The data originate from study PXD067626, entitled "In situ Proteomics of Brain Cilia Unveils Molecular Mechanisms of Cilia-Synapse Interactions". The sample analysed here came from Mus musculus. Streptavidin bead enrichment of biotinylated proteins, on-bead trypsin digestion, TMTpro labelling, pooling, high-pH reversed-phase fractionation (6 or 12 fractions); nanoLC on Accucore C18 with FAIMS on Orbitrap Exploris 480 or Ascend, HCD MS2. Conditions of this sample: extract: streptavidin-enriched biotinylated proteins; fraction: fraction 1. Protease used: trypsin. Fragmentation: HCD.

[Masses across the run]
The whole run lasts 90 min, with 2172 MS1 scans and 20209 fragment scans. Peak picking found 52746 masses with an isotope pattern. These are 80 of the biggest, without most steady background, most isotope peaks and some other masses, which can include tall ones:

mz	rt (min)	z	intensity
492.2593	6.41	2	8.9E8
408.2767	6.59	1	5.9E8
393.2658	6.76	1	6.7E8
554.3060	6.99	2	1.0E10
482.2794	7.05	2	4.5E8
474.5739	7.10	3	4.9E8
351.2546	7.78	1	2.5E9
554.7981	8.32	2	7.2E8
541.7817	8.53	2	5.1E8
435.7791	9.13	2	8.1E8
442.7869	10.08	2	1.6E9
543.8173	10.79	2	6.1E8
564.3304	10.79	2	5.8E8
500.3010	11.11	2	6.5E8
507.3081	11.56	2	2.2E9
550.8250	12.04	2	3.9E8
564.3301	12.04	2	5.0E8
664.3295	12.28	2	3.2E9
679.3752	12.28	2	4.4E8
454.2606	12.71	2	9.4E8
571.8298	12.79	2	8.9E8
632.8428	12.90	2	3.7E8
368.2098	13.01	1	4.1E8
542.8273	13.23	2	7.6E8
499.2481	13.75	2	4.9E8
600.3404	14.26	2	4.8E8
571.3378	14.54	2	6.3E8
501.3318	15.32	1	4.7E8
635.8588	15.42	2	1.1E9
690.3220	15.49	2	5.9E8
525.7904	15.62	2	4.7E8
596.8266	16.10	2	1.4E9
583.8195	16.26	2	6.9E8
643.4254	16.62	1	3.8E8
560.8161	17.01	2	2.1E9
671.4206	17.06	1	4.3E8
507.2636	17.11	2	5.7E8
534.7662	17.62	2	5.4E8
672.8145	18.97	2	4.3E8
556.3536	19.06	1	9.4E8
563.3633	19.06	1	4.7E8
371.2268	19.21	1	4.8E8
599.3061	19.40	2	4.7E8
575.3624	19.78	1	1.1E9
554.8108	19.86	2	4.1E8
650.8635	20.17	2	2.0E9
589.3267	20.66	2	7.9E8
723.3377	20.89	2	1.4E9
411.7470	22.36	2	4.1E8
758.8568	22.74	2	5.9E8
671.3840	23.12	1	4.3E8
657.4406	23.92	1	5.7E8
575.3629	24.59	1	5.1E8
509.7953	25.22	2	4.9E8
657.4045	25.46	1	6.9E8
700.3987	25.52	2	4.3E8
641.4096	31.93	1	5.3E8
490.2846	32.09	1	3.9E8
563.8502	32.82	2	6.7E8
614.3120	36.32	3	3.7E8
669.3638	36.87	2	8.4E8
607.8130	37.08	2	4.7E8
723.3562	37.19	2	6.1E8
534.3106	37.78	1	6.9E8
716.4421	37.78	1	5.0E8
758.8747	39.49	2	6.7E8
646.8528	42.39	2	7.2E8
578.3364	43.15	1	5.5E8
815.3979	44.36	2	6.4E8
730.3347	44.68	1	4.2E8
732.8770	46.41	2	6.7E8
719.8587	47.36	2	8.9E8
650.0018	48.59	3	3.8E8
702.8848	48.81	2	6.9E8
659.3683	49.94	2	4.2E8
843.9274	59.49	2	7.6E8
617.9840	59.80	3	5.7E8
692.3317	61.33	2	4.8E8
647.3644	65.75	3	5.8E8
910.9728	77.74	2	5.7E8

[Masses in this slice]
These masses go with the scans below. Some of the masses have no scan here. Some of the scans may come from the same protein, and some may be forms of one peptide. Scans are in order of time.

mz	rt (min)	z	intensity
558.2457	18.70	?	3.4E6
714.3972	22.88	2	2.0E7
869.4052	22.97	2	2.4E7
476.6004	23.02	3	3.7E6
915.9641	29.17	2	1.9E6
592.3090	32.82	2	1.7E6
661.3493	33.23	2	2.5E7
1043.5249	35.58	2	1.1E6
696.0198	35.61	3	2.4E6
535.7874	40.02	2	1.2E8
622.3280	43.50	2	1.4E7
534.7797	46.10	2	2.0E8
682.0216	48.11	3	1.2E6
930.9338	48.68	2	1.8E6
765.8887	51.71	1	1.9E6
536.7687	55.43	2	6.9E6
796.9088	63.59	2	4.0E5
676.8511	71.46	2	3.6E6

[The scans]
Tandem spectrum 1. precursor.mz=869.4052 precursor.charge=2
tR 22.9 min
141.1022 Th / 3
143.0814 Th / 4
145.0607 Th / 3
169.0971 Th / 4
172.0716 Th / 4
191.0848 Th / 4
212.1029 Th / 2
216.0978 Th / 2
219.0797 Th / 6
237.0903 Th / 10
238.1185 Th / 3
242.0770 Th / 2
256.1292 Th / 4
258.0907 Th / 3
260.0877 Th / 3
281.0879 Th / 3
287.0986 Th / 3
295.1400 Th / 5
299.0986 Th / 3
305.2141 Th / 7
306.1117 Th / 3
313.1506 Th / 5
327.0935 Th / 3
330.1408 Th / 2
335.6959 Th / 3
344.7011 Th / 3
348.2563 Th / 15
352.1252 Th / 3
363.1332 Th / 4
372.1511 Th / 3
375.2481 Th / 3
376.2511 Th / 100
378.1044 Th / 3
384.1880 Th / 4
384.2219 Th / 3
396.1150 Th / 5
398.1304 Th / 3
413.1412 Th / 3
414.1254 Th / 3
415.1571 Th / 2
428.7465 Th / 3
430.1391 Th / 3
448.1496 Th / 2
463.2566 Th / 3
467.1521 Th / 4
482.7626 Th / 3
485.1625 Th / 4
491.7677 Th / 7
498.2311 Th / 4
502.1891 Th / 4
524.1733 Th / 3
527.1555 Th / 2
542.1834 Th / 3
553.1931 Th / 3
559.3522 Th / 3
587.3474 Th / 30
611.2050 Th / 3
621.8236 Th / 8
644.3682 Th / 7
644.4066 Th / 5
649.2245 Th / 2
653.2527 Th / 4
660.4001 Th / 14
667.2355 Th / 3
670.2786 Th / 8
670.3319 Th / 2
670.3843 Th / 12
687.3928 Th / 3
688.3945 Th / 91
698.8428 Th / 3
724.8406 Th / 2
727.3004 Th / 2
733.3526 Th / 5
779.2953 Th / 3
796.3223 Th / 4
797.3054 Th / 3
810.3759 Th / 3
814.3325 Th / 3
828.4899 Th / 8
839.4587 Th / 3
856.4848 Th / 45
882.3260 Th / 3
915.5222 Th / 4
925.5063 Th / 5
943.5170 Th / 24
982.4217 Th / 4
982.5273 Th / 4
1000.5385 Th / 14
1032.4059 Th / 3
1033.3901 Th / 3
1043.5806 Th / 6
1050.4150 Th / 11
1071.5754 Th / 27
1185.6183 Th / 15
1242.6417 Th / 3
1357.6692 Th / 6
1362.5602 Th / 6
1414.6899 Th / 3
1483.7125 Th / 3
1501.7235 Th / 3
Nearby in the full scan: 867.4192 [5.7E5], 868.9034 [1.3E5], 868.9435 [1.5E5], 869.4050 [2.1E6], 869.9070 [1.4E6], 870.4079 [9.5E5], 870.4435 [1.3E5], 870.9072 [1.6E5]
Top candidate: no confident match

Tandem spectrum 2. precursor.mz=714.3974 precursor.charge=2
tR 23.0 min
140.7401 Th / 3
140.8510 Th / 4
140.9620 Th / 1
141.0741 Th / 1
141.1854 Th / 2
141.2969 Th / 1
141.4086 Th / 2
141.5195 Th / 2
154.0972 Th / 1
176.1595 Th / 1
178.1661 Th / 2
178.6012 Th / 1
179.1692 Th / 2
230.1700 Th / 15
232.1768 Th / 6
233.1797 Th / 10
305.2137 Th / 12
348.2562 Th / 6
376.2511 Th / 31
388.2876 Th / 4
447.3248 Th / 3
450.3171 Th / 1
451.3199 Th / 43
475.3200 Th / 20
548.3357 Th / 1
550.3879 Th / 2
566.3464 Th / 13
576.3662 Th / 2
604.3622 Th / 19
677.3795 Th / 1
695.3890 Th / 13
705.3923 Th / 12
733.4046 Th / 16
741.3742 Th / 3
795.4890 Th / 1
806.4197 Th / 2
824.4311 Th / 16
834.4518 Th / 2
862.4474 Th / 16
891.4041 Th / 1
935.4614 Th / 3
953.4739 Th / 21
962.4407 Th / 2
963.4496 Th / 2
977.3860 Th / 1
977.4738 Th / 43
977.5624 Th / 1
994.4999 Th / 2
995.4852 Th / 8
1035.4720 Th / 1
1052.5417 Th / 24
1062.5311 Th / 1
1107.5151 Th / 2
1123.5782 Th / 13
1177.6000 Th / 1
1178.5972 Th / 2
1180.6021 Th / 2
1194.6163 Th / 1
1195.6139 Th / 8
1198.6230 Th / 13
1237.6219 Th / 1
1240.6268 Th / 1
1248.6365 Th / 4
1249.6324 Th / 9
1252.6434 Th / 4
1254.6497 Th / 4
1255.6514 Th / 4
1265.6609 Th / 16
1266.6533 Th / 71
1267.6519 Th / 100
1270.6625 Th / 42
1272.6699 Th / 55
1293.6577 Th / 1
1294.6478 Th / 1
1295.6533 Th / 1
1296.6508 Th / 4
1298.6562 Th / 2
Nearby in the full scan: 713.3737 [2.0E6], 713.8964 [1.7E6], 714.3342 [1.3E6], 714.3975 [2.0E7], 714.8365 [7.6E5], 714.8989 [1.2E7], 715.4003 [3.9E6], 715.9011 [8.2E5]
Top candidate: [TMTpro]-AVEEEDK[TMTpro] (confidence 99%)
Labelled peaks:
451.32  y1
566.35  y2
695.39  y3
824.43  y4
953.47  y5
1052.54  y6
376.25  b1
475.32  b2
604.36  b3
733.40  b4
862.45  b5
977.47  b6
548.34  y2-H2O
677.38  y3-H2O
806.42  y4-H2O
935.46  y5-H2O
348.26  a1
447.32  a2
576.37  a3
834.45  a5
705.39  prec-H2O^2
305.21  tag ion

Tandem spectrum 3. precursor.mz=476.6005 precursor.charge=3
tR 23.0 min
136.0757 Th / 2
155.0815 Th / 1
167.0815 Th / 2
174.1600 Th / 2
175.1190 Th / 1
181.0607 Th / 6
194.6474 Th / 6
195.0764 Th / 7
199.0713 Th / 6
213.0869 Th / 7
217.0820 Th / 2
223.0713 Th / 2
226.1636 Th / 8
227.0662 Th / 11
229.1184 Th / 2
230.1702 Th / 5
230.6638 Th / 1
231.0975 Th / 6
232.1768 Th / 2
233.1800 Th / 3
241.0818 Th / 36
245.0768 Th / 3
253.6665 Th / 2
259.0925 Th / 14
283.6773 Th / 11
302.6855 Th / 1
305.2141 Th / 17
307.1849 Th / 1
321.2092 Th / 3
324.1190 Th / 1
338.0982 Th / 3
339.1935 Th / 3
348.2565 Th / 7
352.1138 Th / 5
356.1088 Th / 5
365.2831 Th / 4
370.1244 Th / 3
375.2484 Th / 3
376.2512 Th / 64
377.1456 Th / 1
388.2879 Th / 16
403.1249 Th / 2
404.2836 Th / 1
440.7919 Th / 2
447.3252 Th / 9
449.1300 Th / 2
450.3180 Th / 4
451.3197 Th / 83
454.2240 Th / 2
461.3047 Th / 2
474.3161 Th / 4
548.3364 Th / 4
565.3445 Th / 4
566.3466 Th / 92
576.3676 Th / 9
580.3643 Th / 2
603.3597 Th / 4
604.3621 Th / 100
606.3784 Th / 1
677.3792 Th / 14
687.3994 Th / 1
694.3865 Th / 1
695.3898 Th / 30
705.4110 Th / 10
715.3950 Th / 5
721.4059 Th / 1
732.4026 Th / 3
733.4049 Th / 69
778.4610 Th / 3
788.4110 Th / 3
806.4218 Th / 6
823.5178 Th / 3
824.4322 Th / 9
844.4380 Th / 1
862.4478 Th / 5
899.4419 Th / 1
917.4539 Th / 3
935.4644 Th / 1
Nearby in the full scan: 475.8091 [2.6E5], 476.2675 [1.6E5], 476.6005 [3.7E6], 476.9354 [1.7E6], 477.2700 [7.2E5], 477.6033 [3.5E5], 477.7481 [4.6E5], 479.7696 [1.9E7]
The same neutral mass as scan 2, in a different charge state and at about the same time. Shared peaks include scan 2's b1, b3, b4, b5, y1, y2, y3 and y4.
Top candidate: [TMTpro]-AVEEEDK[TMTpro] (confidence 95%)
Labelled peaks:
451.32  y1
226.16  y1^2
566.35  y2
283.68  y2^2
695.39  y3
824.43  y4
376.25  b1
604.36  b3
733.40  b4
862.45  b5
548.34  y2-H2O
677.38  y3-H2O
339.19  y3-H2O^2
806.42  y4-H2O
935.46  y5-H2O
715.40  b4-H2O
844.44  b5-H2O
348.26  a1
447.33  a2
576.37  a3
705.41  a4
217.08  ED-CO internal
227.07  ED-H2O internal
229.12  VE internal
231.10  EE-CO internal
241.08  EE-H2O internal
245.08  ED internal
259.09  EE internal
305.21  tag ion

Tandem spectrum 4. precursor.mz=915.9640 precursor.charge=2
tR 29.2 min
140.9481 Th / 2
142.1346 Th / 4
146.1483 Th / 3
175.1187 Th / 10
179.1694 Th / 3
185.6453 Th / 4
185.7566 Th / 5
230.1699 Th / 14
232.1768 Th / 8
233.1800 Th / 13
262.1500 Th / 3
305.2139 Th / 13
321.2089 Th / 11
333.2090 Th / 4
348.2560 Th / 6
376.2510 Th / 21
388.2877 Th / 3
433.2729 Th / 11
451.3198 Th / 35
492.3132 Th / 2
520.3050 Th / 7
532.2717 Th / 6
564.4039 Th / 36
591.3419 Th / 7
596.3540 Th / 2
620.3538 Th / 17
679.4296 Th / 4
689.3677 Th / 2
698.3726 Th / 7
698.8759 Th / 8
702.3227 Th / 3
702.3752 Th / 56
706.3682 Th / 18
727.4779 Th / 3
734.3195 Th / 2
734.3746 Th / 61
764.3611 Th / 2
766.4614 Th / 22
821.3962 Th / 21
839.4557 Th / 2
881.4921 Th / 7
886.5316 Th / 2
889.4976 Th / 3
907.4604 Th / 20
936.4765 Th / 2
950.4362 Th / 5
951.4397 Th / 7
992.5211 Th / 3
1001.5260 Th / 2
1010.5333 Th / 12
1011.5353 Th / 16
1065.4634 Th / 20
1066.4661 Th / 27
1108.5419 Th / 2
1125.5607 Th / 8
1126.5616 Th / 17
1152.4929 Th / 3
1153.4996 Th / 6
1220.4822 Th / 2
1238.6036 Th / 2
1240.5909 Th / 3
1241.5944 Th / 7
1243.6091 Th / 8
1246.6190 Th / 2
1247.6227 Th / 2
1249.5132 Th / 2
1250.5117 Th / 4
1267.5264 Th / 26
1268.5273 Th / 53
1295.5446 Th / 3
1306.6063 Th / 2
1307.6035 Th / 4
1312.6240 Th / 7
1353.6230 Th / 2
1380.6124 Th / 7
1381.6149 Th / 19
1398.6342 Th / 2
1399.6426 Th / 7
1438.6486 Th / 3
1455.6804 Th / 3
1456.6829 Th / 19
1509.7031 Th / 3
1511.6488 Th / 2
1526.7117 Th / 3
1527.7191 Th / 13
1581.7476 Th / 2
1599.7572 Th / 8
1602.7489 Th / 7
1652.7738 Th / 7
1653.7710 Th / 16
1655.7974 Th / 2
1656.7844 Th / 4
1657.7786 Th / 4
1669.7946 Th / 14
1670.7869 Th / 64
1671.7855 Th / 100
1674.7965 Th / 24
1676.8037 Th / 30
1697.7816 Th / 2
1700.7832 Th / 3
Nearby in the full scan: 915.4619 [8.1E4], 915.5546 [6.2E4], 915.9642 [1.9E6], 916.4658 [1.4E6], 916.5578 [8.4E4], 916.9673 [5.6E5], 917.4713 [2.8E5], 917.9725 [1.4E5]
Top candidate: [TMTpro]-AGSADDEDSDIK[TMTpro] (confidence 99%)
Labelled peaks:
451.32  y1
564.40  y2
679.43  y3
766.46  y4
881.49  y5
1010.53  y6
1125.56  y7
1240.59  y8
1455.68  y11
376.25  b1
433.27  b2
520.31  b3
591.34  b4
706.37  b5
821.40  b6
950.44  b7
1065.46  b8
1152.49  b9
1267.53  b10
1380.61  b11
992.52  y6-H2O
1108.54  y7-NH3
1381.61  y10-NH3
1438.65  y11-NH3
1249.51  b10-H2O
348.26  a1
492.31  a3
907.46  prec-NH3^2
305.21  tag ion

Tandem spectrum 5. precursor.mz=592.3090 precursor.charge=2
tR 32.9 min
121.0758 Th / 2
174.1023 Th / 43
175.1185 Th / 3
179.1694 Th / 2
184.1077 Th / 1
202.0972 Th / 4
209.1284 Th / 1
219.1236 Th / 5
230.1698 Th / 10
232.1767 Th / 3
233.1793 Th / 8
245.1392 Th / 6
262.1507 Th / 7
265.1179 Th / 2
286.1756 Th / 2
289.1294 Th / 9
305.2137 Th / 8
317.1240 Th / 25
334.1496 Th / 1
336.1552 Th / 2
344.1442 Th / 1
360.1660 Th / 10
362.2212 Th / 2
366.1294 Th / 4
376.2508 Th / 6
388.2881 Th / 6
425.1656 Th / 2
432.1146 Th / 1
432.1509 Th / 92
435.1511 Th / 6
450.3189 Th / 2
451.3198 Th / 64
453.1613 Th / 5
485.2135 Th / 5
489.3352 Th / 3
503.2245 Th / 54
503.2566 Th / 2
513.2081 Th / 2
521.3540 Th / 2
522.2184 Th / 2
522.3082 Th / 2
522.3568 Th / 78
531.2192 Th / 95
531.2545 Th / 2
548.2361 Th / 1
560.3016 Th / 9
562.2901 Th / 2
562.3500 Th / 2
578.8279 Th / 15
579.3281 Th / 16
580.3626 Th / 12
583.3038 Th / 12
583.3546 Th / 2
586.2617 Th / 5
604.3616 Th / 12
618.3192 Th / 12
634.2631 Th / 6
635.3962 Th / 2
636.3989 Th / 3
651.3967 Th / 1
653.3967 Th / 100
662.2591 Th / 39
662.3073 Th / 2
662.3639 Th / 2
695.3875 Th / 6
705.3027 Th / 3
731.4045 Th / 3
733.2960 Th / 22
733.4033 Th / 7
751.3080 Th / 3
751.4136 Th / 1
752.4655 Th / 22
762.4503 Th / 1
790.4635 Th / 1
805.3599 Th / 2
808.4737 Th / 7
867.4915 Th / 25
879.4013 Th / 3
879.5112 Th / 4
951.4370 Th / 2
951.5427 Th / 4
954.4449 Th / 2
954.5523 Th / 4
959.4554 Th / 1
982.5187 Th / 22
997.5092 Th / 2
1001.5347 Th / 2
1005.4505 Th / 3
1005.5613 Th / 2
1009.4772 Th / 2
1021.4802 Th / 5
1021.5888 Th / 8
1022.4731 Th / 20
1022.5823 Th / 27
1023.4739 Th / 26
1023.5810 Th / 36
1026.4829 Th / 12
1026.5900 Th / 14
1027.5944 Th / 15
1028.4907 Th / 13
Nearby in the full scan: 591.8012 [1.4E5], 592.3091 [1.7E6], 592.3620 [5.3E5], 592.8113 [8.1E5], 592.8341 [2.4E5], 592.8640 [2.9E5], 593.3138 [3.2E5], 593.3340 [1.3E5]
Top candidate: no confident match

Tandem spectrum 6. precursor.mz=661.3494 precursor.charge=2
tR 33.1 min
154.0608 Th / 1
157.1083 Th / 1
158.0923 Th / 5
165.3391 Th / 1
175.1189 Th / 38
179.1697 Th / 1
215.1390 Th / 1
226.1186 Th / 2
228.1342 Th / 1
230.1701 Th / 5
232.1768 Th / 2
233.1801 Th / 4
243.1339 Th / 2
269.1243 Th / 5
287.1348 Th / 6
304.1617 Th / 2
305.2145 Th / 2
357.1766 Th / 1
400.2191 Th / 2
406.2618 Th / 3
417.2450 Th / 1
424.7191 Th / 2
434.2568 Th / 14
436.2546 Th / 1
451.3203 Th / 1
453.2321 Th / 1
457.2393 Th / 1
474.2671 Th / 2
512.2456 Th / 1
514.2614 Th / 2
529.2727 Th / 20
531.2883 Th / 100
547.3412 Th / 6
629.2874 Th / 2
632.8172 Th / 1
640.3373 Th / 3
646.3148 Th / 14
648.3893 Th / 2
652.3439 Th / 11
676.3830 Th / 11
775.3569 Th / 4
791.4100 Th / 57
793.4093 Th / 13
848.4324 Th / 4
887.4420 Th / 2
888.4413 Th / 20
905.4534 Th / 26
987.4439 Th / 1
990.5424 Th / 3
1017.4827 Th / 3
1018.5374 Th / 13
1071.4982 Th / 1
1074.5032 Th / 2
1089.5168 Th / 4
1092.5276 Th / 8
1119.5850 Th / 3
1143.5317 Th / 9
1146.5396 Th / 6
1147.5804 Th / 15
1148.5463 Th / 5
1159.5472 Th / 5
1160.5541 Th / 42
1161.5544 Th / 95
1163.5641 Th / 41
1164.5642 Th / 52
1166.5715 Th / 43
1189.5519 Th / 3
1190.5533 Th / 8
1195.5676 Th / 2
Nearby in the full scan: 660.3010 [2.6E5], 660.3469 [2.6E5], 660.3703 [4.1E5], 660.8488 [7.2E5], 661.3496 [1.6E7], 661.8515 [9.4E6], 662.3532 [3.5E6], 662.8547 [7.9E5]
Top candidate: [TMTpro]-ELEDGGLER (confidence 99%)
Labelled peaks:
175.12  y1
304.16  y2
417.25  y3
474.27  y4
531.29  y5
646.31  y6
775.36  y7
888.44  y8
434.26  b1
547.34  b2
676.38  b3
791.41  b4
848.43  b5
905.45  b6
1018.54  b7
1147.58  b8
157.11  y1-H2O
158.09  y1-NH3
287.13  y2-NH3
400.22  y3-NH3
457.24  y4-NH3
514.26  y5-NH3
629.29  y6-NH3
887.44  b6-H2O
406.26  a1
648.39  a3
990.54  a7
1119.59  a8
652.34  prec-H2O^2
215.14  LE-CO internal
228.13  GGL internal
243.13  LE internal
357.18  GGLE internal
305.21  tag ion

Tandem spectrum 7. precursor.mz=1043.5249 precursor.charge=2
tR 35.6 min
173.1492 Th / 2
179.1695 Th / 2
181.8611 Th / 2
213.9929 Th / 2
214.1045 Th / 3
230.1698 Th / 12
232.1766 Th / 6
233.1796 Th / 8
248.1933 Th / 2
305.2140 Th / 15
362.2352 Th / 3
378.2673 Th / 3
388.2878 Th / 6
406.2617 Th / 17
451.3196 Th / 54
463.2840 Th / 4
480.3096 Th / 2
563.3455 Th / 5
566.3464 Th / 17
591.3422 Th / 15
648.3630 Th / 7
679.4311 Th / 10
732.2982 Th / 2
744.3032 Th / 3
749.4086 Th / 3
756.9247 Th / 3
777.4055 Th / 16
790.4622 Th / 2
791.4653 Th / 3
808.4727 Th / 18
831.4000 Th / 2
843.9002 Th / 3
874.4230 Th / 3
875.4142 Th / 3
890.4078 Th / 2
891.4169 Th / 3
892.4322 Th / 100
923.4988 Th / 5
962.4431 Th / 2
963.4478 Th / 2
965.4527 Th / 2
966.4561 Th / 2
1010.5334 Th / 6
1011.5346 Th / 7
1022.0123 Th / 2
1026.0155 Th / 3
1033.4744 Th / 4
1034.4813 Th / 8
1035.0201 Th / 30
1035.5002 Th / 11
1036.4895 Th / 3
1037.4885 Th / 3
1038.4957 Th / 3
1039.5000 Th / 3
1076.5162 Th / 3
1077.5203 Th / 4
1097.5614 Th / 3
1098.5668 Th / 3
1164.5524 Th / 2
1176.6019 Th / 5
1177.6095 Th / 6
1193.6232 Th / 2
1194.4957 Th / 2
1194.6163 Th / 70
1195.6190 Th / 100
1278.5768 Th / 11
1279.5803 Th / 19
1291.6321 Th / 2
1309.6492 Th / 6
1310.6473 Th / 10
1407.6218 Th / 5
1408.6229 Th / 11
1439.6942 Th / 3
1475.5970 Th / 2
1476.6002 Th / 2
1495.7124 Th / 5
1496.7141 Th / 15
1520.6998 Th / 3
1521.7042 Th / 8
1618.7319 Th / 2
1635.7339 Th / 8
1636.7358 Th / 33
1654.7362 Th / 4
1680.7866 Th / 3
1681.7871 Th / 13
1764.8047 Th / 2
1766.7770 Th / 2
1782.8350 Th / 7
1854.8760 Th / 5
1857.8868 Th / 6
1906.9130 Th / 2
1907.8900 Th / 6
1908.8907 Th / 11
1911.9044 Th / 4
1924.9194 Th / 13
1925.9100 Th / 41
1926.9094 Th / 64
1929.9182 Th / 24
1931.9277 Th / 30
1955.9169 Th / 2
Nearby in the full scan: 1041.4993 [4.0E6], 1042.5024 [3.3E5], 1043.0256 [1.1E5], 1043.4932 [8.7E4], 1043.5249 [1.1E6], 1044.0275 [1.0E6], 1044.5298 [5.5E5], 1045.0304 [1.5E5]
Top candidate: [TMTpro]-TGQGEDPSSDELDK[TMTpro] (confidence 99%)
Labelled peaks:
451.32  y1
566.35  y2
679.43  y3
808.47  y4
923.50  y5
1010.53  y6
1097.56  y7
1194.62  y8
1309.65  y9
1495.71  y11
1680.79  y13
406.26  b1
463.28  b2
591.34  b3
648.36  b4
777.41  b5
892.43  b6
1076.52  b8
1278.58  b10
1407.62  b11
1520.70  b12
1635.73  b13
790.46  y4-H2O
1176.60  y8-H2O
1291.63  y9-H2O
874.42  b6-H2O
875.41  b6-NH3
378.27  a1
563.35  a3
749.41  a5
1035.02  prec-NH3^2
305.21  tag ion
1011.53  y6 M+1
1077.52  b8 M+1
1098.57  y7 M+1
1177.61  y8-H2O M+1
1195.62  y8 M+1
1310.65  y9 M+1

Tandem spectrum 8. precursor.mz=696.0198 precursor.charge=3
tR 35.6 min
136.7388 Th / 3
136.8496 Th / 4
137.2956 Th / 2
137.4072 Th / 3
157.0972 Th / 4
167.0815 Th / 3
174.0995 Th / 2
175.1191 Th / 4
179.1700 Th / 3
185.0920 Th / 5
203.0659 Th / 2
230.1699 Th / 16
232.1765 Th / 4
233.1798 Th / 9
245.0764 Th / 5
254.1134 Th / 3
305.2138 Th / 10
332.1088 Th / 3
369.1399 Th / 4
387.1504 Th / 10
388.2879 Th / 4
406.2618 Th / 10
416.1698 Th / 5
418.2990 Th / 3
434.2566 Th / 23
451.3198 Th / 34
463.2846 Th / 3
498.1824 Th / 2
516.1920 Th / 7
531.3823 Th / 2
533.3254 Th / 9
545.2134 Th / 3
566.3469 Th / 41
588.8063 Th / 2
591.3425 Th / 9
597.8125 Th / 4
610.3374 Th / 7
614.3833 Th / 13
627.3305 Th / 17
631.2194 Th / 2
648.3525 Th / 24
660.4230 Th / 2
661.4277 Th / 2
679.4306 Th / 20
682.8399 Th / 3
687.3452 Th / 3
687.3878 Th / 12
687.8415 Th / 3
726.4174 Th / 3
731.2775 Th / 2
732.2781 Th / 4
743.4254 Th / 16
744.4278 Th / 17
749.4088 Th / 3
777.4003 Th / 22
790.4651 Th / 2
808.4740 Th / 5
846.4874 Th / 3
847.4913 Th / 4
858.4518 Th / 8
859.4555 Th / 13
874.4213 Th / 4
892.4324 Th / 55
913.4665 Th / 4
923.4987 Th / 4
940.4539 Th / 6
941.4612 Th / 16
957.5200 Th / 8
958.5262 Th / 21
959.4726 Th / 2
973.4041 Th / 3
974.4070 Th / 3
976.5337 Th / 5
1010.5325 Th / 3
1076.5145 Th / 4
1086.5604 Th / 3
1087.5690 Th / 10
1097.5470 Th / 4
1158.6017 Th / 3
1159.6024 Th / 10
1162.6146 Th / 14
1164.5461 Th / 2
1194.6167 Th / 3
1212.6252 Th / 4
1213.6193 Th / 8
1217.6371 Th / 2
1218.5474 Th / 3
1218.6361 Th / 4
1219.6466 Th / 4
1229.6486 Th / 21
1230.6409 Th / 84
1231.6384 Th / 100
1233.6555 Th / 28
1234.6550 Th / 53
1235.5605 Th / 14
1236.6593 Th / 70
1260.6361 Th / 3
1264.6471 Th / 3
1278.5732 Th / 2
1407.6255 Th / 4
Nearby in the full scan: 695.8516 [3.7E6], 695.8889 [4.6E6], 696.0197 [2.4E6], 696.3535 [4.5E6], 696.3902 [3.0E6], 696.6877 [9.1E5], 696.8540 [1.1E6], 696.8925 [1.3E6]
Same neutral mass as scan 7, at another charge and at about the same time. Shared peaks include scan 7's b11, y1, y2, y3, y4, y5, y6 and y8.
Top candidate: [TMTpro]-TGQGEDPSSDELDK[TMTpro] (confidence 99%)
Labelled peaks:
451.32  y1
566.35  y2
679.43  y3
808.47  y4
923.50  y5
1010.53  y6
1194.62  y8
597.81  y8^2
406.26  b1
463.28  b2
591.34  b3
777.40  b5
892.43  b6
1076.51  b8
1278.57  b10
1407.63  b11
790.47  y4-H2O
588.81  y8-H2O^2
874.42  b6-H2O
749.41  a5
332.11  SDE internal
387.15  DPSS internal
516.19  PSSDE internal
305.21  tag ion

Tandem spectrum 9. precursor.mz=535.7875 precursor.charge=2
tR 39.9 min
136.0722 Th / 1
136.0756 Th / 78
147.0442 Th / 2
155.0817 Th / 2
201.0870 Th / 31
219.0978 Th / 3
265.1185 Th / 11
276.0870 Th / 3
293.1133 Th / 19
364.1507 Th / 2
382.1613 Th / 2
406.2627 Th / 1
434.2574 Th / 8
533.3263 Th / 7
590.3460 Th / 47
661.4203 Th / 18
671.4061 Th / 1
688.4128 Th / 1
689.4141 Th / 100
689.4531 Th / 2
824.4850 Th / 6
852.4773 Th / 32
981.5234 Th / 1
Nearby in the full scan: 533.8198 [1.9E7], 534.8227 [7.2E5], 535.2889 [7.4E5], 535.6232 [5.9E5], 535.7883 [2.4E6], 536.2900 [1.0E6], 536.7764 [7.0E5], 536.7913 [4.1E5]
Top candidate: [TMTpro]-EVGVYEA (confidence 99%)
Labelled peaks:
219.10  y2
382.16  y3
434.26  b1
533.33  b2
590.35  b3
689.41  b4
852.48  b5
981.52  b6
201.09  y2-H2O
364.15  y3-H2O
671.41  b4-H2O
406.26  a1
661.42  a4
824.49  a5
265.12  YE-CO internal
293.11  YE internal
136.08  Y immonium

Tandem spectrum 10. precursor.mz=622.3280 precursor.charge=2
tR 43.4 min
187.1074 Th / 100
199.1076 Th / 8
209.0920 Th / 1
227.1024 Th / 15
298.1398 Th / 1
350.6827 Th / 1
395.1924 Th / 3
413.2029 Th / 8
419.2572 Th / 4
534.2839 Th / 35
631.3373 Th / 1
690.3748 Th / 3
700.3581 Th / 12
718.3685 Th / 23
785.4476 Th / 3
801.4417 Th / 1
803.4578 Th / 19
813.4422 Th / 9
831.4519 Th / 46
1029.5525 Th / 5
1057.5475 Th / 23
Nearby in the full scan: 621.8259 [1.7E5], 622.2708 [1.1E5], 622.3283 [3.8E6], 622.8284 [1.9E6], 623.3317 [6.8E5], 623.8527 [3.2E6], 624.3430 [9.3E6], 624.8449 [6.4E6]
Top candidate: [TMTpro]-NDPSLPEPA (confidence 99%)
Labelled peaks:
187.11  y2
413.20  y4
419.26  b1
534.28  b2
631.34  b3
718.37  b4
831.45  b5
1057.55  b7
298.14  y3-H2O
395.19  y4-H2O
700.36  b4-H2O
813.44  b5-H2O
690.37  a4
803.46  a5
1029.55  a7
199.11  PE-CO internal
209.09  PE-H2O internal
227.10  PE internal

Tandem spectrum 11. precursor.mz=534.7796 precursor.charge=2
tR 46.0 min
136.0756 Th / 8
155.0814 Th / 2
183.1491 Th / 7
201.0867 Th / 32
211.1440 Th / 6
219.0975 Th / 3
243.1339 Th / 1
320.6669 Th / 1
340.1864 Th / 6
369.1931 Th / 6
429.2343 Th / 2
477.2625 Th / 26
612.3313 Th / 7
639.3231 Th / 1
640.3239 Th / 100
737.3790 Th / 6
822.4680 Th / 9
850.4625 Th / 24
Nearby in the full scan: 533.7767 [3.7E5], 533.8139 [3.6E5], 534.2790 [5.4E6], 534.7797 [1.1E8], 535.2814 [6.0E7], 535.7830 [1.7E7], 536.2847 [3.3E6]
Top candidate: [TMTpro]-GDYPLEA (confidence 95%)
Labelled peaks:
219.10  y2
429.23  y4
477.26  b2
640.32  b3
737.38  b4
850.46  b5
201.09  y2-H2O
612.33  a3
822.47  a5
183.15  PL-CO internal
211.14  PL internal
243.13  LE internal
340.19  PLE internal
136.08  Y immonium

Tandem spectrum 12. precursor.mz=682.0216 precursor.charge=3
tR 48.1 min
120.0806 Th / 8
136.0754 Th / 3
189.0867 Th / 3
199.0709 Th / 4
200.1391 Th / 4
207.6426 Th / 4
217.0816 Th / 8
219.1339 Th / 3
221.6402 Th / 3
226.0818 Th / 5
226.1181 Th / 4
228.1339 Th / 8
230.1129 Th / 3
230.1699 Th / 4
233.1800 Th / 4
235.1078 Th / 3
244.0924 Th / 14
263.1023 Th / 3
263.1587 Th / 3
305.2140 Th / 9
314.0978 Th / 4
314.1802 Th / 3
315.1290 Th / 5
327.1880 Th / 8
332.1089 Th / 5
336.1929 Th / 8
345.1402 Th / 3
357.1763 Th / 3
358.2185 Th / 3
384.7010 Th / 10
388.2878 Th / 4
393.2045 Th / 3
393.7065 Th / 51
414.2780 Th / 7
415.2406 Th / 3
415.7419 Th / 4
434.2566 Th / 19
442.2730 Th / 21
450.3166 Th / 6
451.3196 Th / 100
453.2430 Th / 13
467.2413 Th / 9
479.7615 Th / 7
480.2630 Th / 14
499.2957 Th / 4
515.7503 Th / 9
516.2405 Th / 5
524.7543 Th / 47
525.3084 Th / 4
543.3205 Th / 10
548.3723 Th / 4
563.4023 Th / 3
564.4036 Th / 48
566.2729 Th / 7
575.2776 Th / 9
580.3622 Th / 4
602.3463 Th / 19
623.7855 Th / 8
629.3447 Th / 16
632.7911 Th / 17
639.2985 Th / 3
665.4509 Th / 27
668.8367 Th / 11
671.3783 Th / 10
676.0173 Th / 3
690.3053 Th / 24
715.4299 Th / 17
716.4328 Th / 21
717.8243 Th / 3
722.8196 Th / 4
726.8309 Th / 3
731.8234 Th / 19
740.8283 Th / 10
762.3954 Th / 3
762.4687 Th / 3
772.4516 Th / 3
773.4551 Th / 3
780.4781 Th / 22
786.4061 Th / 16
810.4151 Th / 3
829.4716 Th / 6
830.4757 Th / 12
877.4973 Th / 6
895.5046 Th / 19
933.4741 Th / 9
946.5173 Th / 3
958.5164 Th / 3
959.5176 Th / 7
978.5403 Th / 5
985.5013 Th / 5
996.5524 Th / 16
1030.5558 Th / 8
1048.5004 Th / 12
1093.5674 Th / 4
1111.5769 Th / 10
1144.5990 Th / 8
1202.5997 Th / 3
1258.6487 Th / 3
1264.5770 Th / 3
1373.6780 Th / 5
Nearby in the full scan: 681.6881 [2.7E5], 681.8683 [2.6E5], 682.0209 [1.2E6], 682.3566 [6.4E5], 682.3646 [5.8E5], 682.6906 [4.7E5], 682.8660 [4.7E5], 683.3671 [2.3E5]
Top candidate: [TMTpro]-HTQDFDTDDTLK[TMTpro] (confidence 99%)
Labelled peaks:
451.32  y1
564.40  y2
665.45  y3
780.48  y4
895.50  y5
996.55  y6
1111.58  y7
1258.65  y8
1373.68  y9
442.27  b1
221.64  b1^2
543.32  b2
671.38  b3
336.19  b3^2
786.41  b4
393.71  b4^2
933.47  b5
467.24  b5^2
1048.50  b6
524.75  b6^2
575.28  b7^2
1264.58  b8
632.79  b8^2
690.31  b9^2
740.83  b10^2
762.47  y4-H2O
877.50  y5-H2O
978.54  y6-H2O
1093.57  y7-H2O
525.31  b2-H2O
263.16  b2-H2O^2
327.19  b3-H2O^2
384.70  b4-H2O^2
515.75  b6-H2O^2
516.24  b6-NH3^2
566.27  b7-H2O^2
623.79  b8-H2O^2
731.82  b10-H2O^2
414.28  a1
676.02  prec-H2O^3
189.09  DT-CO internal
199.07  DT-H2O internal
217.08  DT internal
230.11  TQ internal
235.11  DF-CO internal
244.09  QD internal
263.10  DF internal
314.10  DTD-H2O internal
332.11  DTD internal
345.14  TQD internal
120.08  F immonium
305.21  tag ion

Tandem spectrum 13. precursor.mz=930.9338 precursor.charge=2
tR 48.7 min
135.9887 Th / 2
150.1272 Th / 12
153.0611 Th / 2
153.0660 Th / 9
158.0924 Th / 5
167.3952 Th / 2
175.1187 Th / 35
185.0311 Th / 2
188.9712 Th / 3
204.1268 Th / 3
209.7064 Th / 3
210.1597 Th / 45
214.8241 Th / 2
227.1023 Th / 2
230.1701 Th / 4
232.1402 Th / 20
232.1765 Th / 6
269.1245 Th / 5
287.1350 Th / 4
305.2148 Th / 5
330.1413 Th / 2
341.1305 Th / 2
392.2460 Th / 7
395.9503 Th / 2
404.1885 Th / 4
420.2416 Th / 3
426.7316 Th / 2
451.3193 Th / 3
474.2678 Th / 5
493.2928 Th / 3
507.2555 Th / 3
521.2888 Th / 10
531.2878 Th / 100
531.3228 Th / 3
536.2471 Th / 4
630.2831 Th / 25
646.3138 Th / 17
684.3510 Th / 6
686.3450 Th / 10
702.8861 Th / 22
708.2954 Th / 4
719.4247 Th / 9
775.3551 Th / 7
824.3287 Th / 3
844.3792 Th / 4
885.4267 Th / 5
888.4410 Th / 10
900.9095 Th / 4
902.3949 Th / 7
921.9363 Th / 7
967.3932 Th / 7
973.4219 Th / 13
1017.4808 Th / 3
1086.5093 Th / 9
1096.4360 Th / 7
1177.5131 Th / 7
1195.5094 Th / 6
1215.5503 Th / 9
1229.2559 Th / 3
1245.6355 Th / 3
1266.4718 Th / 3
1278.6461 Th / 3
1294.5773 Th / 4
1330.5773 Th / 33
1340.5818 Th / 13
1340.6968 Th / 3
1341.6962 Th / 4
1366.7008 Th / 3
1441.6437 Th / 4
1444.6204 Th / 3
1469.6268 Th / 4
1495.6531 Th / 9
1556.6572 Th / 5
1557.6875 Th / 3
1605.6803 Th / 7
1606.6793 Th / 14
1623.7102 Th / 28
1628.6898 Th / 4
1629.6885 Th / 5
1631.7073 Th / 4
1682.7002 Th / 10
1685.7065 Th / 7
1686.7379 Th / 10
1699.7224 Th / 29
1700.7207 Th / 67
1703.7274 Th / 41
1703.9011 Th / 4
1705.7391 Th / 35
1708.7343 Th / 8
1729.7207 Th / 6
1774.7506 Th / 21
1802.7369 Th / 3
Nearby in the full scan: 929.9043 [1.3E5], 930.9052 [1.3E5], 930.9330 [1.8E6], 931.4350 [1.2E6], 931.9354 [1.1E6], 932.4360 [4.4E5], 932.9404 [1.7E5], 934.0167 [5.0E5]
Compared with scan 6, this peptide measures about 539.17 Da heavier. Shared peaks include that scan's y1, y4, y5, y6, y7 and y8. Shifted by that mass: that scan's b1 to 973.42 (b5 here), b2 to 1086.51 (b6 here), b3 to 1215.55 (b7 here), b4 to 1330.58 (b8 here), b6 to 1444.62 (b10 here).
Top candidate: [TMTpro]-SEYC[Carbamidomethyl]ELEDGGLER (confidence 99%)
Labelled peaks:
175.12  y1
474.27  y4
531.29  y5
646.31  y6
775.36  y7
888.44  y8
1017.48  y9
1177.51  y10
1340.58  y11
1469.63  y12
392.25  b1
521.29  b2
684.35  b3
844.38  b4
973.42  b5
1086.51  b6
1215.55  b7
1330.58  b8
1444.62  b10
1686.74  b12
158.09  y1-NH3
287.14  y2-NH3
493.29  a2
305.21  tag ion

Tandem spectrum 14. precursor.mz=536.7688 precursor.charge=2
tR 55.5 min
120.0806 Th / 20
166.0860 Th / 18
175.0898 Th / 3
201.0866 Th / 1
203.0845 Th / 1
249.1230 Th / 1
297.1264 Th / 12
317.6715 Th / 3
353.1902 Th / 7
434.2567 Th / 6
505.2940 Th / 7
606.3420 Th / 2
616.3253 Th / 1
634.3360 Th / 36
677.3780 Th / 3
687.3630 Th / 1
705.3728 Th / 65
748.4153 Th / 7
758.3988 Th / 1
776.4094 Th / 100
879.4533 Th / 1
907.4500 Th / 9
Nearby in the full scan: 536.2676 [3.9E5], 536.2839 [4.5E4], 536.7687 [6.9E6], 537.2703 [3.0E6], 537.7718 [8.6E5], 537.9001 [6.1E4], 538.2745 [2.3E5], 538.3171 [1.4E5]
Top candidate: [TMTpro]-EAEAAMF (confidence 99%)
Labelled peaks:
166.09  y1
297.13  y2
434.26  b1
505.29  b2
634.34  b3
705.37  b4
776.41  b5
907.45  b6
616.33  b3-H2O
687.36  b4-H2O
758.40  b5-H2O
606.34  a3
677.38  a4
748.42  a5
879.45  a6
175.09  AM-CO internal
201.09  AE internal
203.08  AM internal
120.08  F immonium

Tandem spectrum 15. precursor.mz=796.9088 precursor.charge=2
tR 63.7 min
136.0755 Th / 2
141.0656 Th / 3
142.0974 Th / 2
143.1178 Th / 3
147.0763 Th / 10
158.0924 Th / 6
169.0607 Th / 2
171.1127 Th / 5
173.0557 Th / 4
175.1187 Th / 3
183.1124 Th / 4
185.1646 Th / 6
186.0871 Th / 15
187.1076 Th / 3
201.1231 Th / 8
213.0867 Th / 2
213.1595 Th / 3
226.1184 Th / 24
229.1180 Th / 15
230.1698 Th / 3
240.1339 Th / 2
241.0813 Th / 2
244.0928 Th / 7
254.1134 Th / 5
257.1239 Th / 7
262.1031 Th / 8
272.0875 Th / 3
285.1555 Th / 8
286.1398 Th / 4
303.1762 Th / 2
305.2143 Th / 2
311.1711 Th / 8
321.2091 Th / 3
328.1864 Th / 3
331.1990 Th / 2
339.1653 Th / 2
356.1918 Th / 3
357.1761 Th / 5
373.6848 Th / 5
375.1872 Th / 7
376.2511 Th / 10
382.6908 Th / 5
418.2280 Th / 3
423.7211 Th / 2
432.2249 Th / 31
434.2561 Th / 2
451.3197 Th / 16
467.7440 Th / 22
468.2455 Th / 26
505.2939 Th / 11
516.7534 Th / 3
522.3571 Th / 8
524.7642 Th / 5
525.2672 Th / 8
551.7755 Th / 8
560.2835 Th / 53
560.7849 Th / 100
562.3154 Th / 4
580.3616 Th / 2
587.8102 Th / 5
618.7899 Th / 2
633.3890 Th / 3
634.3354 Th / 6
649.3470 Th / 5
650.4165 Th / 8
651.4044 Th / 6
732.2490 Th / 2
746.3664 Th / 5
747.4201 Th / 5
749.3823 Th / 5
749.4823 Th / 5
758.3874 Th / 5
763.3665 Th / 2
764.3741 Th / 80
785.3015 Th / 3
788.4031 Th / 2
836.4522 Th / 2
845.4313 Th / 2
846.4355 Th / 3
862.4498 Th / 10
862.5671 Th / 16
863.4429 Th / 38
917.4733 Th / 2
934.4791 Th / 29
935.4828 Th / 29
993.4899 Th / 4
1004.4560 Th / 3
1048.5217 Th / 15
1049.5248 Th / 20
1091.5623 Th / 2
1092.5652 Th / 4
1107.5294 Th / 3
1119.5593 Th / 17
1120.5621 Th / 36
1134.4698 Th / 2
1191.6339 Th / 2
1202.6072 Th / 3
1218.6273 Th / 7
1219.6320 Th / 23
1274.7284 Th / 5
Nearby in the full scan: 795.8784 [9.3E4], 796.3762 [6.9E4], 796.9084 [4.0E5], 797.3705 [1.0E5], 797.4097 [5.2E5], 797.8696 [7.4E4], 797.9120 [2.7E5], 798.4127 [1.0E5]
Top candidate: [TMTpro]-AEGSDVANAVLDGA (confidence 99%)
Labelled peaks:
147.08  y2
262.10  y3
375.19  y4
376.25  b1
505.29  b2
562.32  b3
649.35  b4
764.37  b5
863.44  b6
934.48  b7
1048.52  b8
1119.56  b9
1218.63  b10
244.09  y3-H2O
357.18  y4-H2O
746.37  b5-H2O
845.43  b6-H2O
1091.56  a9
257.12  ANA internal
285.16  VAN internal
286.14  DVA internal
328.19  VLD internal
356.19  VANA internal
305.21  tag ion
935.48  b7 M+1
1049.52  b8 M+1

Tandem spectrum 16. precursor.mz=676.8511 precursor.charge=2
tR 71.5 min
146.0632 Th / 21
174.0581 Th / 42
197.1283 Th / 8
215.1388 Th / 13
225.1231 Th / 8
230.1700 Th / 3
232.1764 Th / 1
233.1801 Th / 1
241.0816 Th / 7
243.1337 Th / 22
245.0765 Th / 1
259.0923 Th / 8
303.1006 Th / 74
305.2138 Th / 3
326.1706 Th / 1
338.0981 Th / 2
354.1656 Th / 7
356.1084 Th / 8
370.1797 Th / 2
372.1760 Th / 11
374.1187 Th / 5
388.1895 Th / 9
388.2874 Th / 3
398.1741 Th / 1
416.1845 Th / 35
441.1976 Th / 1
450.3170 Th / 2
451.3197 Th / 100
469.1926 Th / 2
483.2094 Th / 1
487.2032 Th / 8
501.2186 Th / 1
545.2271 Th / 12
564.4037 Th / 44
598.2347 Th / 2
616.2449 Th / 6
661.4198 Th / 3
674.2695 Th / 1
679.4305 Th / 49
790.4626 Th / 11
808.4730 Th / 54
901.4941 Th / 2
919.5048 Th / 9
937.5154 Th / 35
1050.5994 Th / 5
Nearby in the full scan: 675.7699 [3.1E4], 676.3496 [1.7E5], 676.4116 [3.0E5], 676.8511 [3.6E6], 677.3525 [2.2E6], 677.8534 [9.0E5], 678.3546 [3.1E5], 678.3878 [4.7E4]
Top candidate: [Acetyl]-MELEEDLK[TMTpro] (confidence 99%)
Labelled peaks:
451.32  y1
564.40  y2
679.43  y3
808.47  y4
937.52  y5
1050.60  y6
174.06  b1
303.10  b2
416.18  b3
545.23  b4
674.27  b5
661.42  y3-H2O
790.46  y4-H2O
919.50  y5-H2O
398.17  b3-H2O
146.06  a1
388.19  a3
215.14  EL-CO internal
225.12  EL-H2O internal
241.08  EE-H2O internal
243.13  EL internal
245.08  ED internal
259.09  EE internal
354.17  ELE-H2O internal
356.11  EED-H2O internal
372.18  ELE internal
374.12  EED internal
487.20  LEED internal
501.22  ELEE internal
305.21  tag ion

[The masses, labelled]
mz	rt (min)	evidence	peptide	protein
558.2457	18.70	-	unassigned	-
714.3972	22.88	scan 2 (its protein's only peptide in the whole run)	[TMTpro]-AVEEEDK[TMTpro]	Psmd14 (rests on one peptide)
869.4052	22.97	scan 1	unassigned	-
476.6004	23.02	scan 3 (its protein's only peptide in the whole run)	[TMTpro]-AVEEEDK[TMTpro]	Psmd14 (rests on one peptide)
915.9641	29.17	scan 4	[TMTpro]-AGSADDEDSDIK[TMTpro]	Rasgrf1
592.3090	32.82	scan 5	unassigned	-
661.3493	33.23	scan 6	[TMTpro]-ELEDGGLER	Ephx1
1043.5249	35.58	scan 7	[TMTpro]-TGQGEDPSSDELDK[TMTpro]	Ufl1
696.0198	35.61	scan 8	[TMTpro]-TGQGEDPSSDELDK[TMTpro]	Ufl1
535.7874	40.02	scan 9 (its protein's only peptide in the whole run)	[TMTpro]-EVGVYEA	Mdh1 (rests on one peptide)
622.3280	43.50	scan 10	[TMTpro]-NDPSLPEPA	Nars1
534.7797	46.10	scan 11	[TMTpro]-GDYPLEA	Pkm
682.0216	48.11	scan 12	[TMTpro]-HTQDFDTDDTLK[TMTpro]	Rasgrf1
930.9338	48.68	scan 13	[TMTpro]-SEYC[Carbamidomethyl]ELEDGGLER	a variant or close relative of Ephx1
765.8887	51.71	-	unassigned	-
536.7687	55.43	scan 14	[TMTpro]-EAEAAMF	a variant or close relative of Pkm
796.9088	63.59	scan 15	[TMTpro]-AEGSDVANAVLDGA	Pkm
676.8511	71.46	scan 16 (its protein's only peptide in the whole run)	[Acetyl]-MELEEDLK[TMTpro]	Abcb1a (rests on one peptide)

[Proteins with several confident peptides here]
- Scans 4 and 12: 2 peptides of Ras-specific guanine nucleotide-releasing factor 1 (Rasgrf1, P27671). These scans cover residues 197-208 and 954-965 of its 1262 residues.
- Scans 6 and 13: 2 peptides of Epoxide hydrolase 1 (Ephx1, Q9D379) or of its close relatives.
- Scans 11, 14 and 15: 3 peptides of Pyruvate kinase PKM (Pkm, P52480) or of its close relatives.